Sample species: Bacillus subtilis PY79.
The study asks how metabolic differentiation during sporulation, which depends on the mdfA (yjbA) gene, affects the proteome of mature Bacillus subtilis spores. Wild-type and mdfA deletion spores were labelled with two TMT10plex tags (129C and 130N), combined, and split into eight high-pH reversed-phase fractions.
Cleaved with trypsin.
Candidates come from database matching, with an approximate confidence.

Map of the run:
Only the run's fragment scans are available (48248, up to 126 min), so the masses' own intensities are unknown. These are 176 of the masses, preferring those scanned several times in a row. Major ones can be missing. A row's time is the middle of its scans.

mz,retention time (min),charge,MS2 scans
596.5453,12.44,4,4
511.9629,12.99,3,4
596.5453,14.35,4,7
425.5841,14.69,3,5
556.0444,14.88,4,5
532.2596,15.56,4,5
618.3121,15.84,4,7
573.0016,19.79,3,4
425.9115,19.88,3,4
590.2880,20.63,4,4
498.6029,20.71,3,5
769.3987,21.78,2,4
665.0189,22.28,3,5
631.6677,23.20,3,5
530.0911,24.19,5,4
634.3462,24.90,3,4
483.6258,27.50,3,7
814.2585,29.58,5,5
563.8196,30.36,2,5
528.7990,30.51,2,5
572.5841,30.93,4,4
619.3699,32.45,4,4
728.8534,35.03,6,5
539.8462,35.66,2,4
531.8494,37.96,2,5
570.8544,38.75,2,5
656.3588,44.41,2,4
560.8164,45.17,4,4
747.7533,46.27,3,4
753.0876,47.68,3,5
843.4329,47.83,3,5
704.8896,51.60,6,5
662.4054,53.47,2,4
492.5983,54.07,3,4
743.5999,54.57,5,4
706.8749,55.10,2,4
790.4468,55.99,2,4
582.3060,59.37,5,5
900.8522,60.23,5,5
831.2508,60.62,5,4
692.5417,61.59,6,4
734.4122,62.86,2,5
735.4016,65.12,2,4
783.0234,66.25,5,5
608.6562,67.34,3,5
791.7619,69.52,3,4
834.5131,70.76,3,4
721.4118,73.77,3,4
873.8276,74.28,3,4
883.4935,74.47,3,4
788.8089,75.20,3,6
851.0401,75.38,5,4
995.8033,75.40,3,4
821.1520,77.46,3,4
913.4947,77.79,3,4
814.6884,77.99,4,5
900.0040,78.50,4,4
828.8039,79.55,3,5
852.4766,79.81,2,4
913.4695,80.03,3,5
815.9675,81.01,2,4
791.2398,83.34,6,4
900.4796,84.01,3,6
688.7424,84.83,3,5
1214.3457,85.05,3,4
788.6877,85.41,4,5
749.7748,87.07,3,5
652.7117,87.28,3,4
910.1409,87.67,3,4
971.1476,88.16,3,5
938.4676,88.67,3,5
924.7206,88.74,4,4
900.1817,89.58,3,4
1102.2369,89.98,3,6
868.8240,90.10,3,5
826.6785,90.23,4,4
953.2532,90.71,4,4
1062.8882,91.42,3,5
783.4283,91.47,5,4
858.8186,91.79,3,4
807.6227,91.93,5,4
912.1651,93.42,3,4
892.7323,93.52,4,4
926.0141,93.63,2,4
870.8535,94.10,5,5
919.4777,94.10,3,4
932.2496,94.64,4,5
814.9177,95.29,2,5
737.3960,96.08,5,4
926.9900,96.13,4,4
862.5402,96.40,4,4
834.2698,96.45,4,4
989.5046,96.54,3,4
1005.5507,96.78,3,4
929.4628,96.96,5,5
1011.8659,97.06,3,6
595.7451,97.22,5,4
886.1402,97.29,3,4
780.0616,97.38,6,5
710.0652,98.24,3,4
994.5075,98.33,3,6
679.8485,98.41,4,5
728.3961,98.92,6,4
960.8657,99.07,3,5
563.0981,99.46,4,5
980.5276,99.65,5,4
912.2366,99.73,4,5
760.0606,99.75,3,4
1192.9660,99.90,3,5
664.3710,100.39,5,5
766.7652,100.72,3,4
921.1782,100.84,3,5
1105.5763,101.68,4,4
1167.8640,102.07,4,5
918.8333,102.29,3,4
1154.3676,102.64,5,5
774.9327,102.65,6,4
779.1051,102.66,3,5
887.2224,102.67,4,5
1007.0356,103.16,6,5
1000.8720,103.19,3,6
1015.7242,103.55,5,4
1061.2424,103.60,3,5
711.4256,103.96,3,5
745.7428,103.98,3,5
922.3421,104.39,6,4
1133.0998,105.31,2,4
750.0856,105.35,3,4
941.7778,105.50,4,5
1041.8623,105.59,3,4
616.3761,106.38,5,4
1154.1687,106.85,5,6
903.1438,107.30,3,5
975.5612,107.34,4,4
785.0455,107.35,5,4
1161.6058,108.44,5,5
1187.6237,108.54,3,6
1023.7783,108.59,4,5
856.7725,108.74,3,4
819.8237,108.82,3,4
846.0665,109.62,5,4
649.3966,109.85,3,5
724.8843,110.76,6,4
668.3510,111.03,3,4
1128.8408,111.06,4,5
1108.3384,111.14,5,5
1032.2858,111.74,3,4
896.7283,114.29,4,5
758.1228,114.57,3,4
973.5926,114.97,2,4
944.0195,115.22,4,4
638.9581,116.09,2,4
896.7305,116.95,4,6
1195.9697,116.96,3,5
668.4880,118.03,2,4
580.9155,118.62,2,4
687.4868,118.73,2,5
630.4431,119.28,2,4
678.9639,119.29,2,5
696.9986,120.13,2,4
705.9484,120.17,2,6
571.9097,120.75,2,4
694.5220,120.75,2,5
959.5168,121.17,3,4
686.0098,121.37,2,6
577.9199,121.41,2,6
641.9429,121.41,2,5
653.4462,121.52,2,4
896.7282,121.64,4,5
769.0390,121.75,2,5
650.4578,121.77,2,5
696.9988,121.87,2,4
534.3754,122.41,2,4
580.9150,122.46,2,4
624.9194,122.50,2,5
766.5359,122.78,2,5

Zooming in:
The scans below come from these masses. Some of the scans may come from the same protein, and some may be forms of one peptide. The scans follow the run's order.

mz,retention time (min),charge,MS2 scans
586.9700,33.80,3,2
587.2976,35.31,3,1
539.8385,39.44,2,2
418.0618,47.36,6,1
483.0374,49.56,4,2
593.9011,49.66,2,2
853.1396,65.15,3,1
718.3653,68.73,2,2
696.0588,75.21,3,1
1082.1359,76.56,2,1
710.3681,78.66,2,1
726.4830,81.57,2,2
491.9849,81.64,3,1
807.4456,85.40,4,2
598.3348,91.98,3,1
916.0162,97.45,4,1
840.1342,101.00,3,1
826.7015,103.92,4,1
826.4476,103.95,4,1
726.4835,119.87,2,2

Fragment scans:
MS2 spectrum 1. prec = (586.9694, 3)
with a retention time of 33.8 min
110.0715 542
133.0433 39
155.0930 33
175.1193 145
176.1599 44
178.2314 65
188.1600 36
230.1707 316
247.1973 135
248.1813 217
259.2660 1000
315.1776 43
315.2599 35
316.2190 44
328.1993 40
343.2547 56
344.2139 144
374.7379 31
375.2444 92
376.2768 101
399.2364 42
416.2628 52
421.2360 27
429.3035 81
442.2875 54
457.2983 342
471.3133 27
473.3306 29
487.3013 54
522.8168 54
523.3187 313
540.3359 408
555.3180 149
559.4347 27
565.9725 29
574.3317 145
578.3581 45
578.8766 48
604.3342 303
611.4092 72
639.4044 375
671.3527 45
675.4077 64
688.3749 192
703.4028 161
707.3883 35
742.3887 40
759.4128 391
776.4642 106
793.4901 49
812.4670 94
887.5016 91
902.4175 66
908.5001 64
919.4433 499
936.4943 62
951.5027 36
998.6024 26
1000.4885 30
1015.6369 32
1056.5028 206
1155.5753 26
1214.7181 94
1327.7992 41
Candidates, best first:
1. [+229.1629]-NLM[+15.9949]VHC[+57.0215]ANSAAGLR	very strong, 99%
Matched peaks:
  110.0715 imm. H
  133.0433 imm. C(cam)
  175.1193 y1
  230.1707 cleaved tag
  316.2190 a1
  328.1993 y3-NH3
  344.2139 b1
  399.2364 y4-NH3
  416.2628 y4
  429.3035 a2
  457.2983 b2
  487.3013 y5
  540.3359 b3-CH4SO
  574.3317 y6
  604.3342 b3
  639.4044 b4-CH4SO
  671.3527 y7-NH3
  675.4077 a4
  688.3749 y7
  703.4028 b4
  742.3887 y8-NH3
  759.4128 y8
  776.4642 b5-CH4SO
  902.4175 y9-NH3
  919.4433 y9
  936.4943 b6-CH4SO
  1000.4885 b6
  1056.5028 y10
  1155.5753 y11

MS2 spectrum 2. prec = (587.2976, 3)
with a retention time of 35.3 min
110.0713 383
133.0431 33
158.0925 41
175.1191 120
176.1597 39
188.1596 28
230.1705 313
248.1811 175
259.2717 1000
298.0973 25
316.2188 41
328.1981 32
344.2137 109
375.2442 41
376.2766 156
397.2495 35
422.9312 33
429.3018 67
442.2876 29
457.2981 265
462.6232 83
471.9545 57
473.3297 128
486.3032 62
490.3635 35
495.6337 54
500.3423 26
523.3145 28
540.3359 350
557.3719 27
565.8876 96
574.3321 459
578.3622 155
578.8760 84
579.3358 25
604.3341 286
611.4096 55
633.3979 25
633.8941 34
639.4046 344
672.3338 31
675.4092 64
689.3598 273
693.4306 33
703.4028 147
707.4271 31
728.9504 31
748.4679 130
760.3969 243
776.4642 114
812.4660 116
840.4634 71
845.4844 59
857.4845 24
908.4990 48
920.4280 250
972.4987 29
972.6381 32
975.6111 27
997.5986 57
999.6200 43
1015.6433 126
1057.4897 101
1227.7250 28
Against scan 1, this peptide measures about 0.98 Da heavier. Shared peaks include scan 1's b1, b2, b3, b4, y1 and y6. Shifted by that mass: scan 1's y7 to 689.3598, y8 to 760.3969, y9 to 920.4280, y10 to 1057.4897.
Candidates, best first:
1. [+229.1629]-NLM[+15.9949]VHC[+57.0215]AN[+0.9840]SAAGLR	very strong, 99%
Matched peaks:
  110.0713 imm. H
  133.0431 imm. C(cam)
  158.0925 y1-NH3
  175.1191 y1
  230.1705 cleaved tag
  316.2188 a1
  328.1981 y3-NH3
  344.2137 b1
  429.3018 a2
  457.2981 b2
  540.3359 b3-CH4SO
  574.3321 y6
  604.3341 b3
  639.4046 b4-CH4SO
  672.3338 y7-NH3
  675.4092 a4
  689.3598 y7
  703.4028 b4
  760.3969 y8
  776.4642 b5-CH4SO
  812.4660 a5
  840.4634 b5
  920.4280 y9
  1057.4897 y10

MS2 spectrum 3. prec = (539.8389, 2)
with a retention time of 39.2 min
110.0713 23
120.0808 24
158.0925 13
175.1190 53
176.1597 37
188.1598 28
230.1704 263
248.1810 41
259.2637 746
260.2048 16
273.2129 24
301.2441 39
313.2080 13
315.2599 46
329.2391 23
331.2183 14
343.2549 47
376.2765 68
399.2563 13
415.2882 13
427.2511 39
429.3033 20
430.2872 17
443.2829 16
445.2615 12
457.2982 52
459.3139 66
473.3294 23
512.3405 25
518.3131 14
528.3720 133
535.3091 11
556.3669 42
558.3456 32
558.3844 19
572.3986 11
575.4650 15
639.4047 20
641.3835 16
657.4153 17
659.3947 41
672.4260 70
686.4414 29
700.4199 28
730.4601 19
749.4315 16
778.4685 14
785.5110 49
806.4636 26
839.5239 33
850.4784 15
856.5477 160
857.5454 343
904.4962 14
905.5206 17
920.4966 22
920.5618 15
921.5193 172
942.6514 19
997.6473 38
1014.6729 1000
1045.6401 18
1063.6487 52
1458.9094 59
Candidates, best first: not identified

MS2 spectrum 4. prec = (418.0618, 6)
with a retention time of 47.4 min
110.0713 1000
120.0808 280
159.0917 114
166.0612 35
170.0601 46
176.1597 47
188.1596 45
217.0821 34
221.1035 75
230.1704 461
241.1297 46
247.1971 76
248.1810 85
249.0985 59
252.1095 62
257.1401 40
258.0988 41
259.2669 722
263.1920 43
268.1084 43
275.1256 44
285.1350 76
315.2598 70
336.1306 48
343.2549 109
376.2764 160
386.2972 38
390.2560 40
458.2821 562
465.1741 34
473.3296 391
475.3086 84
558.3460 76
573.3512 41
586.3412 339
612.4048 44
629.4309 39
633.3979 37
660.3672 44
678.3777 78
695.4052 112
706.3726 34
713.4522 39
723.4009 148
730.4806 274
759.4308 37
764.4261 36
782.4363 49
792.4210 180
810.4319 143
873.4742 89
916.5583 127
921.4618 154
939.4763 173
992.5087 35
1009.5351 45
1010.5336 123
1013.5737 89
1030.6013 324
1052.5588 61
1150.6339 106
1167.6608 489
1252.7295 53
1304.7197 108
Candidates, best first:
1. [+229.1629]-LDQHSELFHHNWTRPK[+229.1629]	very strong, 99%
Matched peaks:
  110.0713 imm. H
  120.0808 imm. F
  159.0917 imm. W
  217.0821 internal-SE
  230.1704 cleaved tag
  252.1095 internal-HN
  257.1401 internal-FH-CO
  275.1256 internal-HH
  285.1350 internal-FH
  315.2598 a1
  343.2549 b1
  376.2764 y1
  458.2821 b2
  473.3296 y2
  558.3460 a3
  586.3412 b3
  612.4048 y3-NH3
  629.4309 y3
  695.4052 a4
  706.3726 b4-NH3
  713.4522 y4-NH3
  723.4009 b4
  730.4806 y4
  782.4363 a5
  792.4210 b5-H2O
  810.4319 b5
  916.5583 y5
  921.4618 b6-H2O
  939.4763 b6
  1013.5737 y6-NH3
  1030.6013 y6
  1052.5588 b7
  1150.6339 y7-NH3
  1167.6608 y7
  1304.7197 y8

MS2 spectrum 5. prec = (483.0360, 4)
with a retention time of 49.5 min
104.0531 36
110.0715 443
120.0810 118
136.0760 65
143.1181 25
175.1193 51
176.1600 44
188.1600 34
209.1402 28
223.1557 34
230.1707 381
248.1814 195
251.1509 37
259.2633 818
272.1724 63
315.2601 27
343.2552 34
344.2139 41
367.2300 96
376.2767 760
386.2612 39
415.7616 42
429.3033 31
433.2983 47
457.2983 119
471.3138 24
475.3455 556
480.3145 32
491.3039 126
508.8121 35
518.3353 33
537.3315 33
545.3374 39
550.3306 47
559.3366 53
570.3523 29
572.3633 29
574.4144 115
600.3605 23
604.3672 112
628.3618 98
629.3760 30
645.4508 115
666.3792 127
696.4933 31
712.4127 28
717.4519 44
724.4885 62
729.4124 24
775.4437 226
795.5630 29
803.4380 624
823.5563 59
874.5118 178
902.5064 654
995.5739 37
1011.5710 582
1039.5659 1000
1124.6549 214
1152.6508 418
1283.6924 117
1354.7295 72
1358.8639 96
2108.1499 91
Candidates, best first:
1. [+229.1629]-HIGEHVHLMAVVK[+229.1629] as its M+1 isotope	very strong, 99%
Matched peaks:
  104.0531 imm. M
  110.0715 imm. H
  223.1557 internal-HL-CO
  230.1707 cleaved tag
  251.1509 internal-HL
  367.2300 b1
  376.2767 y1
  475.3455 y2
  480.3145 b2
  537.3315 b3
  574.4144 y3
  645.4508 y4
  666.3792 b4
  775.4437 a5
  803.4380 b5
  874.5118 a6
  902.5064 b6
  1011.5710 a7
  1039.5659 b7
  1124.6549 a8
  1152.6508 b8
  1283.6924 b9
  1354.7295 b10

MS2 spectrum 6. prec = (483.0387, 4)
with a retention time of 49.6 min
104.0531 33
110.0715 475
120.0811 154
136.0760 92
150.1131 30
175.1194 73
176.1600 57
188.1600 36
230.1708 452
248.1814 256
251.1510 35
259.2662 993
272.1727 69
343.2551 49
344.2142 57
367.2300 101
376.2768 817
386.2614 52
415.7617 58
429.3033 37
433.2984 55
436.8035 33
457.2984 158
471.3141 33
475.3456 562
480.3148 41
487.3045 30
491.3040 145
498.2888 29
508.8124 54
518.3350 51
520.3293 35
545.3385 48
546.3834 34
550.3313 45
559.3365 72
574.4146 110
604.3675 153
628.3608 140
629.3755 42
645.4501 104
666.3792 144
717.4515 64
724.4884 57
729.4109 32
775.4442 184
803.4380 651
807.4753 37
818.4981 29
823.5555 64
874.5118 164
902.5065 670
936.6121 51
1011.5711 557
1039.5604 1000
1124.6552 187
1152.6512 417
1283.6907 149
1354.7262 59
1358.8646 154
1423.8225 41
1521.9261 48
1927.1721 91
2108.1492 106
Candidates, best first:
1. [+229.1629]-HIGEHVHLMAVVK[+229.1629] as its M+1 isotope	very strong, 99%
Matched peaks:
  104.0531 imm. M
  110.0715 imm. H
  230.1708 cleaved tag
  251.1510 internal-HL
  367.2300 b1
  376.2768 y1
  475.3456 y2
  480.3148 b2
  574.4146 y3
  645.4501 y4
  666.3792 b4
  775.4442 a5
  803.4380 b5
  874.5118 a6
  902.5065 b6
  1011.5711 a7
  1039.5604 b7
  1124.6552 a8
  1152.6512 b8
  1283.6907 b9
  1354.7262 b10

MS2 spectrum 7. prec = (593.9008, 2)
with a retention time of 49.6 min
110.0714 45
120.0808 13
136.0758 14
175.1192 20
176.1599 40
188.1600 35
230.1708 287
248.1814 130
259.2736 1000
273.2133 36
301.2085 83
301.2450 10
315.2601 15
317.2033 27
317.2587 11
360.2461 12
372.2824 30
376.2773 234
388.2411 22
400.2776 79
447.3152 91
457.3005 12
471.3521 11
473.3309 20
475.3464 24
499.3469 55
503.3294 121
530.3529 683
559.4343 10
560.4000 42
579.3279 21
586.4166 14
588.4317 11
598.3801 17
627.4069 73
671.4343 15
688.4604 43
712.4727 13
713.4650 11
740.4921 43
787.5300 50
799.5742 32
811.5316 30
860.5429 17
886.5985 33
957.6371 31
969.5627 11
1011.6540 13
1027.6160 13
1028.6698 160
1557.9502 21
Candidates, best first:
1. [+229.1629]-AVVQLAK[+229.1629]	very strong, 99%
Matched peaks:
  230.1708 cleaved tag
  273.2133 a1
  301.2085 b1
  372.2824 a2
  376.2773 y1
  400.2776 b2
  447.3152 y2
  471.3521 a3
  499.3469 b3
  560.4000 y3
  627.4069 b4
  671.4343 y4-NH3
  688.4604 y4
  740.4921 b5
  787.5300 y5
  811.5316 b6
  886.5985 y6

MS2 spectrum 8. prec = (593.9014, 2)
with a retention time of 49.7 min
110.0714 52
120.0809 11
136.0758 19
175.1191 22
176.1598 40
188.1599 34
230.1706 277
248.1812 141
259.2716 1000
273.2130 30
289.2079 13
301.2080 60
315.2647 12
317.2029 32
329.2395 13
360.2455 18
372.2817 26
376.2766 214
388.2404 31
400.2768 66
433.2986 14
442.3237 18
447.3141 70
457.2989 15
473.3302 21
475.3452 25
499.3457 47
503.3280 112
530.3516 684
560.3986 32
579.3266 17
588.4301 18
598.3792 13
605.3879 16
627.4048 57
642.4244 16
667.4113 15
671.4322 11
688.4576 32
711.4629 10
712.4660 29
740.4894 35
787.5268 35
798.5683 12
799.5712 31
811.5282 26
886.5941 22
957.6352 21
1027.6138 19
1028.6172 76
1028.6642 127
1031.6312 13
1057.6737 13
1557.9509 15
Same precursor as scan 7 and at about the same time. The peaks in common include that scan's b5, b6, y1, y2, y3, y4, y5 and y6.
Candidates, best first:
1. [+229.1629]-AVVQLAK[+229.1629]	very strong, 99%
Matched peaks:
  230.1706 cleaved tag
  273.2130 a1
  301.2080 b1
  372.2817 a2
  376.2766 y1
  400.2768 b2
  447.3141 y2
  499.3457 b3
  560.3986 y3
  627.4048 b4
  671.4322 y4-NH3
  688.4576 y4
  740.4894 b5
  787.5268 y5
  811.5282 b6
  886.5941 y6

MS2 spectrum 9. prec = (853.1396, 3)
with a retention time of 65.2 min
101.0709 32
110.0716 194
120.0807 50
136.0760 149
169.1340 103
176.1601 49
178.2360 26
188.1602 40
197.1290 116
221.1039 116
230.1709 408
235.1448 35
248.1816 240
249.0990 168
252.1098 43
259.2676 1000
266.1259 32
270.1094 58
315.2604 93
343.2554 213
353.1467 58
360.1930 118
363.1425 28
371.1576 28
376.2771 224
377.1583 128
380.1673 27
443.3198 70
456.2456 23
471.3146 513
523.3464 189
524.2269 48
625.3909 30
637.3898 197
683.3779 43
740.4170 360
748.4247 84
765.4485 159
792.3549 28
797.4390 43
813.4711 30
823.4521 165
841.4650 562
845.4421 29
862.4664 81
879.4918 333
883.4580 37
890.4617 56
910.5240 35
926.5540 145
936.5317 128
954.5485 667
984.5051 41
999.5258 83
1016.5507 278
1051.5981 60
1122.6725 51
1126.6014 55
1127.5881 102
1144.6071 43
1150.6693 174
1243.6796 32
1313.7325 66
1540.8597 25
Candidates, best first: none found

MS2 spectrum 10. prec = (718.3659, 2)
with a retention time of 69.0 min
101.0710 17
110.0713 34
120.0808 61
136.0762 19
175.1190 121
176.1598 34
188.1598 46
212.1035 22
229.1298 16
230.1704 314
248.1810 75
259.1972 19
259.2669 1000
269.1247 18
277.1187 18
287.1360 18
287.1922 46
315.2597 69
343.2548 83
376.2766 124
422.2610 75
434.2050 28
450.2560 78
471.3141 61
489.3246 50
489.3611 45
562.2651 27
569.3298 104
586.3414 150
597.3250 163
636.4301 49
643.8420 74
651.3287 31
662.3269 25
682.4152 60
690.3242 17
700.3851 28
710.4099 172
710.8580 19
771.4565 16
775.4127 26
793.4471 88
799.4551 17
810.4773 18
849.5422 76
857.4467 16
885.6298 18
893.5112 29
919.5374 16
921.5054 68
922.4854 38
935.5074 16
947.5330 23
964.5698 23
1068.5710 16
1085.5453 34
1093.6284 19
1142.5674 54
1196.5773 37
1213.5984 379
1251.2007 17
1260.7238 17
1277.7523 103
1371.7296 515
Candidates, best first:
1. [+229.1629]-GYFLM[+15.9949]QFER	very strong, 99%
Matched peaks:
  101.0710 imm. Q
  120.0808 imm. F
  136.0762 imm. Y
  175.1190 y1
  230.1704 cleaved tag
  259.1972 a1
  287.1360 y2-NH3
  287.1922 b1
  422.2610 a2
  434.2050 y3-NH3
  450.2560 b2
  562.2651 y4-NH3
  569.3298 a3
  597.3250 b3
  662.3269 y5-CH4SO
  682.4152 a4
  710.4099 b4
  775.4127 y6-CH4SO
  793.4471 b5-CH4SO
  857.4467 b5
  921.5054 b6-CH4SO
  922.4854 y7-CH4SO
  1068.5710 b7-CH4SO
  1085.5453 y8-CH4SO

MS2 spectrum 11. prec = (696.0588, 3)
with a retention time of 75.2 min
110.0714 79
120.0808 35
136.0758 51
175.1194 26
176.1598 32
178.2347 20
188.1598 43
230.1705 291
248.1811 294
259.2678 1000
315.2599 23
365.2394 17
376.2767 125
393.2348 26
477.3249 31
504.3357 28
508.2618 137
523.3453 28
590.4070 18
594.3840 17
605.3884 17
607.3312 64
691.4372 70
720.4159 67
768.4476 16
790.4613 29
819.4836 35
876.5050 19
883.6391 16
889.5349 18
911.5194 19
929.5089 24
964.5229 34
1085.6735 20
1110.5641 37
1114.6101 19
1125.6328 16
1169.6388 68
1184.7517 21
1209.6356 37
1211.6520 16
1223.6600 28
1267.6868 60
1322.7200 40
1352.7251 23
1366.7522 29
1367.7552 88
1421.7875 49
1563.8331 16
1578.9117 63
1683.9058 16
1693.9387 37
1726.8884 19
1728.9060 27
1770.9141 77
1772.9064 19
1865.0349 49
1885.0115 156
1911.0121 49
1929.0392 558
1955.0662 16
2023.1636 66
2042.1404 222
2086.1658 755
Candidates, best first: no peptide assigned

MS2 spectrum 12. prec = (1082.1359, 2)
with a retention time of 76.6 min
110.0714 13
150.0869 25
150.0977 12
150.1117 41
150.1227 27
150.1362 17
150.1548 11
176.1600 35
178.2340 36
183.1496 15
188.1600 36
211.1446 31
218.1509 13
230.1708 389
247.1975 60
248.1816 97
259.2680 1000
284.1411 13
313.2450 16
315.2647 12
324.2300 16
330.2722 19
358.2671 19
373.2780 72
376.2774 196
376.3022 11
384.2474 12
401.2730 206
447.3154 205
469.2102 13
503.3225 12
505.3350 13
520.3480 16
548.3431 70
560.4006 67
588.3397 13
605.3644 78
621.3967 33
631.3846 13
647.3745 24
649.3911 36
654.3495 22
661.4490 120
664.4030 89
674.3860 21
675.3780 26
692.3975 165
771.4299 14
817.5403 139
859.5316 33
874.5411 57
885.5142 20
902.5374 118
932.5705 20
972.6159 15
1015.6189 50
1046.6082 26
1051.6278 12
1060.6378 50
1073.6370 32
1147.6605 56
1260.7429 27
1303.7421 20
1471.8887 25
Candidates, best first: unassigned

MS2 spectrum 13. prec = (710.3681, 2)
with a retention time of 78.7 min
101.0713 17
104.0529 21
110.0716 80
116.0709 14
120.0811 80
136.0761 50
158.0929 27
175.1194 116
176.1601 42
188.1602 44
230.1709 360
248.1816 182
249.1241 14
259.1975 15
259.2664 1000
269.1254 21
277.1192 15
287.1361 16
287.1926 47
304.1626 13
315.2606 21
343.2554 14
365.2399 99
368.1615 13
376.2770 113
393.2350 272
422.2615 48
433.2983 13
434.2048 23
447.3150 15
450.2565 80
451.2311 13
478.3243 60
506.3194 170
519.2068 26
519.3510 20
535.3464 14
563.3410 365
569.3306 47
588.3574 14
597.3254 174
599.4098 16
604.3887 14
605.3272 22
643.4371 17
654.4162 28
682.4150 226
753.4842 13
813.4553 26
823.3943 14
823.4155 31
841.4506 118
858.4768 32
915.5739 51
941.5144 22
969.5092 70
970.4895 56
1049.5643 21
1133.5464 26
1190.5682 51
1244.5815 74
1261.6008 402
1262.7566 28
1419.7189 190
Compared with scan 10, the neutral mass is about 16.00 Da lighter. Shared peaks include scan 10's b1, b2, b3 and y1. Moved by the same mass: that scan's b5 to 841.4506.
Candidates, best first:
1. [+229.1629]-GYFLMQFER	very strong, 99%
Matched peaks:
  101.0713 imm. Q
  104.0529 imm. M
  120.0811 imm. F
  136.0761 imm. Y
  158.0929 y1-NH3
  175.1194 y1
  230.1709 cleaved tag
  259.1975 a1
  287.1361 y2-NH3
  287.1926 b1
  304.1626 y2
  422.2615 a2
  434.2048 y3-NH3
  450.2565 b2
  451.2311 y3
  569.3306 a3
  597.3254 b3
  813.4553 a5
  823.4155 y6
  841.4506 b5
  941.5144 a6
  969.5092 b6
  970.4895 y7
  1133.5464 y8

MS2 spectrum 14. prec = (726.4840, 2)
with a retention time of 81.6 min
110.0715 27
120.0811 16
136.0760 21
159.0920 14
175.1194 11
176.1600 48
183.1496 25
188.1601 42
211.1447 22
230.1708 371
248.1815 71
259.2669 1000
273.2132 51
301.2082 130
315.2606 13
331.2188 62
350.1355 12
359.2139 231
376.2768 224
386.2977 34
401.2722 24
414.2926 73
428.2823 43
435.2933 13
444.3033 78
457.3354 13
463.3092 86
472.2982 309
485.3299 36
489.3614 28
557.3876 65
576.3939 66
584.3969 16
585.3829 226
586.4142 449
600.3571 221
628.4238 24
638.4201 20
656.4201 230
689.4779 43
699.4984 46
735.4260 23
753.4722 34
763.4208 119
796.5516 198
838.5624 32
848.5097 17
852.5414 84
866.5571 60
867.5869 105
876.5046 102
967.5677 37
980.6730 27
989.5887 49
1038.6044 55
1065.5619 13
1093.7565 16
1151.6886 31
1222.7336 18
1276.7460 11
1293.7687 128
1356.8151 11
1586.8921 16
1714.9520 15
Candidates, best first:
1. [+229.1629]-ELIAPLPLK[+229.1629]	very strong, 99%
Matched peaks:
  183.1496 internal-PL-CO
  211.1447 internal-PL
  230.1708 cleaved tag
  331.2188 a1
  359.2139 b1
  376.2768 y1
  444.3033 a2
  472.2982 b2
  489.3614 y2
  557.3876 a3
  585.3829 b3
  586.4142 y3
  628.4238 a4
  656.4201 b4
  699.4984 y4
  753.4722 b5
  796.5516 y5
  838.5624 a6
  866.5571 b6
  867.5869 y6
  980.6730 y7
  1093.7565 y8
Apparently also in the isolation window: [+229.1629]-AIADYLLSK[+229.1629] (2+), giving b2 414.2926, y2 463.3092, b3 485.3299, y3 576.3939, b4 600.3571, y4 689.4779, b5 763.4208, y5 852.5414, b6 876.5046, y6 967.5677, b7 989.5887, y7 1038.6044, y8 1151.6886

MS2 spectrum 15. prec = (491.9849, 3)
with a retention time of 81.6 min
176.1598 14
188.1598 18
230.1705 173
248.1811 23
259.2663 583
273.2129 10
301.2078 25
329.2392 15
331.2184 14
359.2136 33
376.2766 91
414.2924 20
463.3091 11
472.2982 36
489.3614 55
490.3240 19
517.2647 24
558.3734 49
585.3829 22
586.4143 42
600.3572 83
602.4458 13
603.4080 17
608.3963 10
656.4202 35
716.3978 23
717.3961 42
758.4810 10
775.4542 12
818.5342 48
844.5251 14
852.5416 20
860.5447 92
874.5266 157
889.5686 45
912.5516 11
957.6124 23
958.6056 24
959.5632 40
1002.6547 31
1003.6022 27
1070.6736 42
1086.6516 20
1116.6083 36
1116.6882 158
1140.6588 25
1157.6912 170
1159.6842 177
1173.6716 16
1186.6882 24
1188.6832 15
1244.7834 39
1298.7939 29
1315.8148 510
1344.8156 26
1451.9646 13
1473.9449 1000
Candidates, best first: no reliable match

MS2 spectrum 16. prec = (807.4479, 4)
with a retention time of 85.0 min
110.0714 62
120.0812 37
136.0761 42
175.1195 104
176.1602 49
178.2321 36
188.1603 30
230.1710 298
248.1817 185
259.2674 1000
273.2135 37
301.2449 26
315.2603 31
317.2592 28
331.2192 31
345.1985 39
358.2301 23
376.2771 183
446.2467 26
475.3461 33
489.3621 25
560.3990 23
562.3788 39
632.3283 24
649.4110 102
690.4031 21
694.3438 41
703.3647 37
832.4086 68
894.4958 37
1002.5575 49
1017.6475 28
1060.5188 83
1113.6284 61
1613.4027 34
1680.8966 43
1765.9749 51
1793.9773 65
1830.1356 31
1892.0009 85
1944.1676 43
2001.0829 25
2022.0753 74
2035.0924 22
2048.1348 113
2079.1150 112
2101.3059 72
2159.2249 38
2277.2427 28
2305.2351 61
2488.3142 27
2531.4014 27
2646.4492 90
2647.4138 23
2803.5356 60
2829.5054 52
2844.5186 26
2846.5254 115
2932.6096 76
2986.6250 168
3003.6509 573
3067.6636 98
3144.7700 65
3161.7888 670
Candidates, best first:
1. [+229.1629]-DTWAEIDLSAIK[+229.1629]EN[+0.9840]VSN[+0.9840]M[+15.9949]K[+229.1629]K[+229.1629]	weak, 45%
2. [+229.1629]-DTWAEIDLSAIK[+229.1629]EN[+0.9840]VSNM[+15.9949]K[+229.1629]K[+229.1629] as its M+1 isotope	very weak, 20%
3. [+229.1629]-DTWAEIDLSAIK[+229.1629]ENVSN[+0.9840]M[+15.9949]K[+229.1629]K[+229.1629] as its M+1 isotope	very weak, 15%
4. none of these	very weak, 20%
A deamidated peptide is hard to tell from a heavier isotope of the unmodified one.
Matched peaks under the best match:
  230.1710 cleaved tag
  345.1985 b1
  376.2771 y1
  446.2467 b2
  632.3283 b3
  703.3647 b4
  832.4086 b5
  1060.5188 b7

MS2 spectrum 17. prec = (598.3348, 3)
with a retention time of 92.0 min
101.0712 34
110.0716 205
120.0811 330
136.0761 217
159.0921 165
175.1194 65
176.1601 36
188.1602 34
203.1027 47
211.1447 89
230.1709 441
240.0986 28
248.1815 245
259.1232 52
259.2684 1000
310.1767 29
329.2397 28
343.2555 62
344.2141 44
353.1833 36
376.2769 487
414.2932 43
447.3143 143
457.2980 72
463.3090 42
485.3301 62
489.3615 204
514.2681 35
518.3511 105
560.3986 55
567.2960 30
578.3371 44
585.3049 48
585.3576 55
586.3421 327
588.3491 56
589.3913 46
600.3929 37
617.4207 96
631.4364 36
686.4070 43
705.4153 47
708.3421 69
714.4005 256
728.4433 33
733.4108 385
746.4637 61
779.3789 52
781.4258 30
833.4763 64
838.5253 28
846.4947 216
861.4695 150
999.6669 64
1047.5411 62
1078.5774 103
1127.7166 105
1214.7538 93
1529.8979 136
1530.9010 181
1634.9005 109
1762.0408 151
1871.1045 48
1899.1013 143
Candidates, best first:
1. [+229.1629]-NIQEFWEQLK[+229.1629]	strong, 90%
Matched peaks:
  101.0712 imm. Q
  120.0811 imm. F
  159.0921 imm. W
  230.1709 cleaved tag
  344.2141 b1
  376.2769 y1
  457.2980 b2
  489.3615 y2
  585.3576 b3
  600.3929 y3-NH3
  617.4207 y3
  686.4070 a4
  714.4005 b4
  746.4637 y4
  833.4763 a5
  861.4695 b5
  1047.5411 b6

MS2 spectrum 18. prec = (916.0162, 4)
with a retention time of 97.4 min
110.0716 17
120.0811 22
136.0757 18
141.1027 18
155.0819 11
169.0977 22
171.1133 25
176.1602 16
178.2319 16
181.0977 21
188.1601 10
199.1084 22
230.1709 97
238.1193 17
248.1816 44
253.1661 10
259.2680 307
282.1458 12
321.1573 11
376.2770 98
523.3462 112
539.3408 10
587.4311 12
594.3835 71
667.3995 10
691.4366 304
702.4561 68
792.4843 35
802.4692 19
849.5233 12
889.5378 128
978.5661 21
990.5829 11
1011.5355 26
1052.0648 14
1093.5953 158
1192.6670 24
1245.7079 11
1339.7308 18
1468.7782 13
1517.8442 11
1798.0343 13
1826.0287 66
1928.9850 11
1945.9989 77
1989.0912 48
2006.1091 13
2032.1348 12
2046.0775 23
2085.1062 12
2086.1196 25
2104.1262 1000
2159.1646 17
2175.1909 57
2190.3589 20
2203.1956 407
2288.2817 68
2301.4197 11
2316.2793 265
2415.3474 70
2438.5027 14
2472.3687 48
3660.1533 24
Candidates, best first:
1. [+229.1629]-K[+229.1629]DFEDVFEK[+229.1629]YDVIVGPTTPTPAFK[+229.1629] as its M+1 isotope	very strong, 99%
Matched peaks:
  120.0811 imm. F
  136.0757 imm. Y
  141.1027 internal-PA-CO
  155.0819 internal-GP
  169.0977 internal-PA
  171.1133 internal-PT-CO
  181.0977 internal-PT-H2O
  199.1084 internal-PT
  230.1709 cleaved tag
  376.2770 y1
  523.3462 y2
  587.4311 b1
  594.3835 y3
  691.4366 y4
  702.4561 b2
  792.4843 y5
  849.5233 b3
  889.5378 y6
  978.5661 b4
  990.5829 y7
  1093.5953 b5
  1192.6670 b6
  1245.7079 y10
  1339.7308 b7
  1468.7782 b8
  1798.0343 a9
  1826.0287 b9
  1989.0912 b10
  2086.1196 b11-H2O
  2104.1262 b11
  2175.1909 a12
  2203.1956 b12
  2288.2817 a13
  2316.2793 b13
  2415.3474 b14
  2472.3687 b15

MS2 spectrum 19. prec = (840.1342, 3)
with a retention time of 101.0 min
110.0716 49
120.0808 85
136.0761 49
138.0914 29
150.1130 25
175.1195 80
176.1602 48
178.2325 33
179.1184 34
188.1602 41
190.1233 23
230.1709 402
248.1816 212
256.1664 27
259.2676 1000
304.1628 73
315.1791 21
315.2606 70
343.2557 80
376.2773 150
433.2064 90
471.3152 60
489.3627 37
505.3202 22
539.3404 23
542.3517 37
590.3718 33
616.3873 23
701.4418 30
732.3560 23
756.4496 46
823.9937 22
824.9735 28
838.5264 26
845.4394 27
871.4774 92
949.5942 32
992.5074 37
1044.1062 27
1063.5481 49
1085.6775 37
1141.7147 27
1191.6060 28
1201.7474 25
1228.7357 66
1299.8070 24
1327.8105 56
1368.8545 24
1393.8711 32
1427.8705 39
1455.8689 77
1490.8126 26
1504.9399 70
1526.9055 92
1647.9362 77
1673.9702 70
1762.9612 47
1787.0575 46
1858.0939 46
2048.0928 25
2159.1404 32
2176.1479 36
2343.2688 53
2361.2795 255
Candidates, best first:
1. [+229.1629]-IQAVDDK[+229.1629]VQAFLALDEER	very strong, 99%
Matched peaks:
  120.0808 imm. F
  175.1195 y1
  230.1709 cleaved tag
  304.1628 y2
  315.2606 a1
  343.2557 b1
  433.2064 y3
  471.3152 b2
  542.3517 b3
  732.3560 y6
  756.4496 b5
  845.4394 y7
  871.4774 b6
  992.5074 y8
  1063.5481 y9
  1191.6060 y10
  1228.7357 b7
  1299.8070 a8
  1327.8105 b8
  1427.8705 a9
  1455.8689 b9
  1526.9055 b10
  1647.9362 y12
  1673.9702 b11
  1762.9612 y13
  1787.0575 b12
  1858.0939 b13
  2048.0928 y16
  2159.1404 y17-NH3
  2176.1479 y17

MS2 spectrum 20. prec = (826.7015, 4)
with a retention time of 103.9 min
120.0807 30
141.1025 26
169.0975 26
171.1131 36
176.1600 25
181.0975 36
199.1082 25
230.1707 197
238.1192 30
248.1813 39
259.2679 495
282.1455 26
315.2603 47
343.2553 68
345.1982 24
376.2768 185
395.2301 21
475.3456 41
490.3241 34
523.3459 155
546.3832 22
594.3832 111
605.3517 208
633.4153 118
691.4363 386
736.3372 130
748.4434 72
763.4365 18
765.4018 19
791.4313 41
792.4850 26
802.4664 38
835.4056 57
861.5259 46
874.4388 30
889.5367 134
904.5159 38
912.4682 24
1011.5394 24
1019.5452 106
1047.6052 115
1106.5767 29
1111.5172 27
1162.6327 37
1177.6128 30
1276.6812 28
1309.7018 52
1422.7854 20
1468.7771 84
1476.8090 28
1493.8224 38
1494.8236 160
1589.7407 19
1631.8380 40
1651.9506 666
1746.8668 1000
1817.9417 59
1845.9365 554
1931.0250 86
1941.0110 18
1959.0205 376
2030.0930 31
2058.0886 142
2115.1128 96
Candidates, best first:
1. [+229.1629]-DFEDVFEK[+229.1629]YDVIVGPTTPTPAFK[+229.1629] as its M+1 isotope	very strong, 99%
Matched peaks:
  120.0807 imm. F
  141.1025 internal-PA-CO
  169.0975 internal-PA
  171.1131 internal-PT-CO
  181.0975 internal-PT-H2O
  199.1082 internal-PT
  230.1707 cleaved tag
  345.1982 b1
  376.2768 y1
  523.3459 y2
  594.3832 y3
  691.4363 y4
  736.3372 b4
  765.4018 internal-EK[+229.1629]YD
  792.4850 y5
  835.4056 b5
  889.5367 y6
  1106.5767 b15²⁺
  1111.5172 b7
  1468.7771 b8
  1631.8380 b9
  1746.8668 b10
  1817.9417 a11
  1845.9365 b11
  1931.0250 a12
  1941.0110 b12-H2O
  1959.0205 b12
  2030.0930 a13
  2058.0886 b13
  2115.1128 b14

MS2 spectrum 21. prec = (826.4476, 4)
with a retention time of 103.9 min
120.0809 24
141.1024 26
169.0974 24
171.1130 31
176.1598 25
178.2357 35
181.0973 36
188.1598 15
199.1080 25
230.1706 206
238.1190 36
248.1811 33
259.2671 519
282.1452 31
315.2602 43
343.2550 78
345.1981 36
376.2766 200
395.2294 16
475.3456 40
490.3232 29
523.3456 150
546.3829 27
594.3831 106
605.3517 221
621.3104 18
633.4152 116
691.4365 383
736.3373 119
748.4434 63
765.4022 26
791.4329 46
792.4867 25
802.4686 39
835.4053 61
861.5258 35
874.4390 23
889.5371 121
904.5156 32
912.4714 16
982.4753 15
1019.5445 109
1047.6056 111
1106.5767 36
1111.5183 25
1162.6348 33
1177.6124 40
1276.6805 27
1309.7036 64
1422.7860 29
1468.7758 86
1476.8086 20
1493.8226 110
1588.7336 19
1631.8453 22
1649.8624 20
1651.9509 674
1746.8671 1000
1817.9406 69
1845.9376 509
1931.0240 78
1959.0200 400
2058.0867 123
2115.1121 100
Candidates, best first:
1. [+229.1629]-DFEDVFEK[+229.1629]YDVIVGPTTPTPAFK[+229.1629]	very strong, 99%
Matched peaks:
  120.0809 imm. F
  141.1024 internal-PA-CO
  169.0974 internal-PA
  171.1130 internal-PT-CO
  181.0973 internal-PT-H2O
  199.1080 internal-PT
  230.1706 cleaved tag
  345.1981 b1
  376.2766 y1
  523.3456 y2
  594.3831 y3
  621.3104 b3
  691.4365 y4
  736.3373 b4
  765.4022 internal-EK[+229.1629]YD
  792.4867 y5
  835.4053 b5
  889.5371 y6
  982.4753 b6
  1106.5767 b15²⁺
  1111.5183 b7
  1468.7758 b8
  1631.8453 b9
  1746.8671 b10
  1817.9406 a11
  1845.9376 b11
  1931.0240 a12
  1959.0200 b12
  2058.0867 b13
  2115.1121 b14

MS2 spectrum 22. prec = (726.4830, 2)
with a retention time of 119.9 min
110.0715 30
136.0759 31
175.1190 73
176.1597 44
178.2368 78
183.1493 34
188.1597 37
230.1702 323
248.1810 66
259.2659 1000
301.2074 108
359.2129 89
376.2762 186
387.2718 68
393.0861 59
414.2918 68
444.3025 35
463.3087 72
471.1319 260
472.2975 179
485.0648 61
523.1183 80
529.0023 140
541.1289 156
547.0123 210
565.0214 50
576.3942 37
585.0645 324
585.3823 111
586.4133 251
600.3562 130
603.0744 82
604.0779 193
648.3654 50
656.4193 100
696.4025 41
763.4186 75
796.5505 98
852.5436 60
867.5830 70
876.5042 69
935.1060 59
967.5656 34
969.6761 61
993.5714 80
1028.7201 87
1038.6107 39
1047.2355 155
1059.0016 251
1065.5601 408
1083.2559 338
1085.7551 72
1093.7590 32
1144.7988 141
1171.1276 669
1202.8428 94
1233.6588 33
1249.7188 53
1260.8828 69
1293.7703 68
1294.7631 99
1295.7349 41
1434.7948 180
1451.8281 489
Same precursor as scan 14, but 38 min later. Shared peaks include scan 14's b2, b3, b4, y1, y3, y5, y6 and y8.
Candidates, best first:
1. [+229.1629]-ELIAPLPLK[+229.1629]	strong, 90%
Matched peaks:
  230.1702 cleaved tag
  359.2129 b1
  376.2762 y1
  444.3025 a2
  472.2975 b2
  585.3823 b3
  586.4133 y3
  656.4193 b4
  796.5505 y5
  867.5830 y6
  1093.7590 y8

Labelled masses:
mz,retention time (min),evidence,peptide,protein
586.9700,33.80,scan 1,[+229.1629]-NLM[+15.9949]VHC[+57.0215]ANSAAGLR,alr1
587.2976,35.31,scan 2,[+229.1629]-NLM[+15.9949]VHC[+57.0215]AN[+0.9840]SAAGLR,alr1
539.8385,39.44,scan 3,no label,-
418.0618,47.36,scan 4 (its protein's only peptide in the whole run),[+229.1629]-LDQHSELFHHNWTRPK[+229.1629],ypzG (rests on one peptide)
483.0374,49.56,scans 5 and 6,[+229.1629]-HIGEHVHLMAVVK[+229.1629] as its M+1 isotope,alr1
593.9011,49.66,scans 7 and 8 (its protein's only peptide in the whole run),[+229.1629]-AVVQLAK[+229.1629],metC (rests on one peptide)
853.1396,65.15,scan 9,no label,-
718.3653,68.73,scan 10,[+229.1629]-GYFLM[+15.9949]QFER,alr1
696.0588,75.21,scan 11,no label,-
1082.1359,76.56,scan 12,no label,-
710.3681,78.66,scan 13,[+229.1629]-GYFLMQFER,alr1
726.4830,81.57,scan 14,[+229.1629]-ELIAPLPLK[+229.1629],alr1
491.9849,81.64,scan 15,no label,-
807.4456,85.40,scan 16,[+229.1629]-DTWAEIDLSAIK[+229.1629]EN[+0.9840]VSN[+0.9840]M[+15.9949]K[+229.1629]K[+229.1629] (only a guess),"alr1, if the peptide is right"
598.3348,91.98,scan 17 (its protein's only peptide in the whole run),[+229.1629]-NIQEFWEQLK[+229.1629],pksM (rests on one peptide)
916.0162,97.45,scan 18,[+229.1629]-K[+229.1629]DFEDVFEK[+229.1629]YDVIVGPTTPTPAFK[+229.1629] as its M+1 isotope,gatA
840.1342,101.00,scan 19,[+229.1629]-IQAVDDK[+229.1629]VQAFLALDEER,gatA
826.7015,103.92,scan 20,[+229.1629]-DFEDVFEK[+229.1629]YDVIVGPTTPTPAFK[+229.1629] as its M+1 isotope,gatA
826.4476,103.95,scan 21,[+229.1629]-DFEDVFEK[+229.1629]YDVIVGPTTPTPAFK[+229.1629],gatA
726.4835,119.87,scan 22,[+229.1629]-ELIAPLPLK[+229.1629],alr1

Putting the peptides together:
- Scans 1, 2, 5, 6, 10, 13, 14 and 22: 4 peptides of Alanine racemase 1 (alr1, P10725). These scans cover residues 29-41, 177-185 and 188-210 of its 389 residues. Scan 16 may belong here too.
- Scans 18, 19, 20 and 21: 3 peptides of Glutamyl-tRNA(Gln) amidotransferase subunit A (gatA, O06491). These scans cover residues 33-50 and 387-410 of its 485 residues.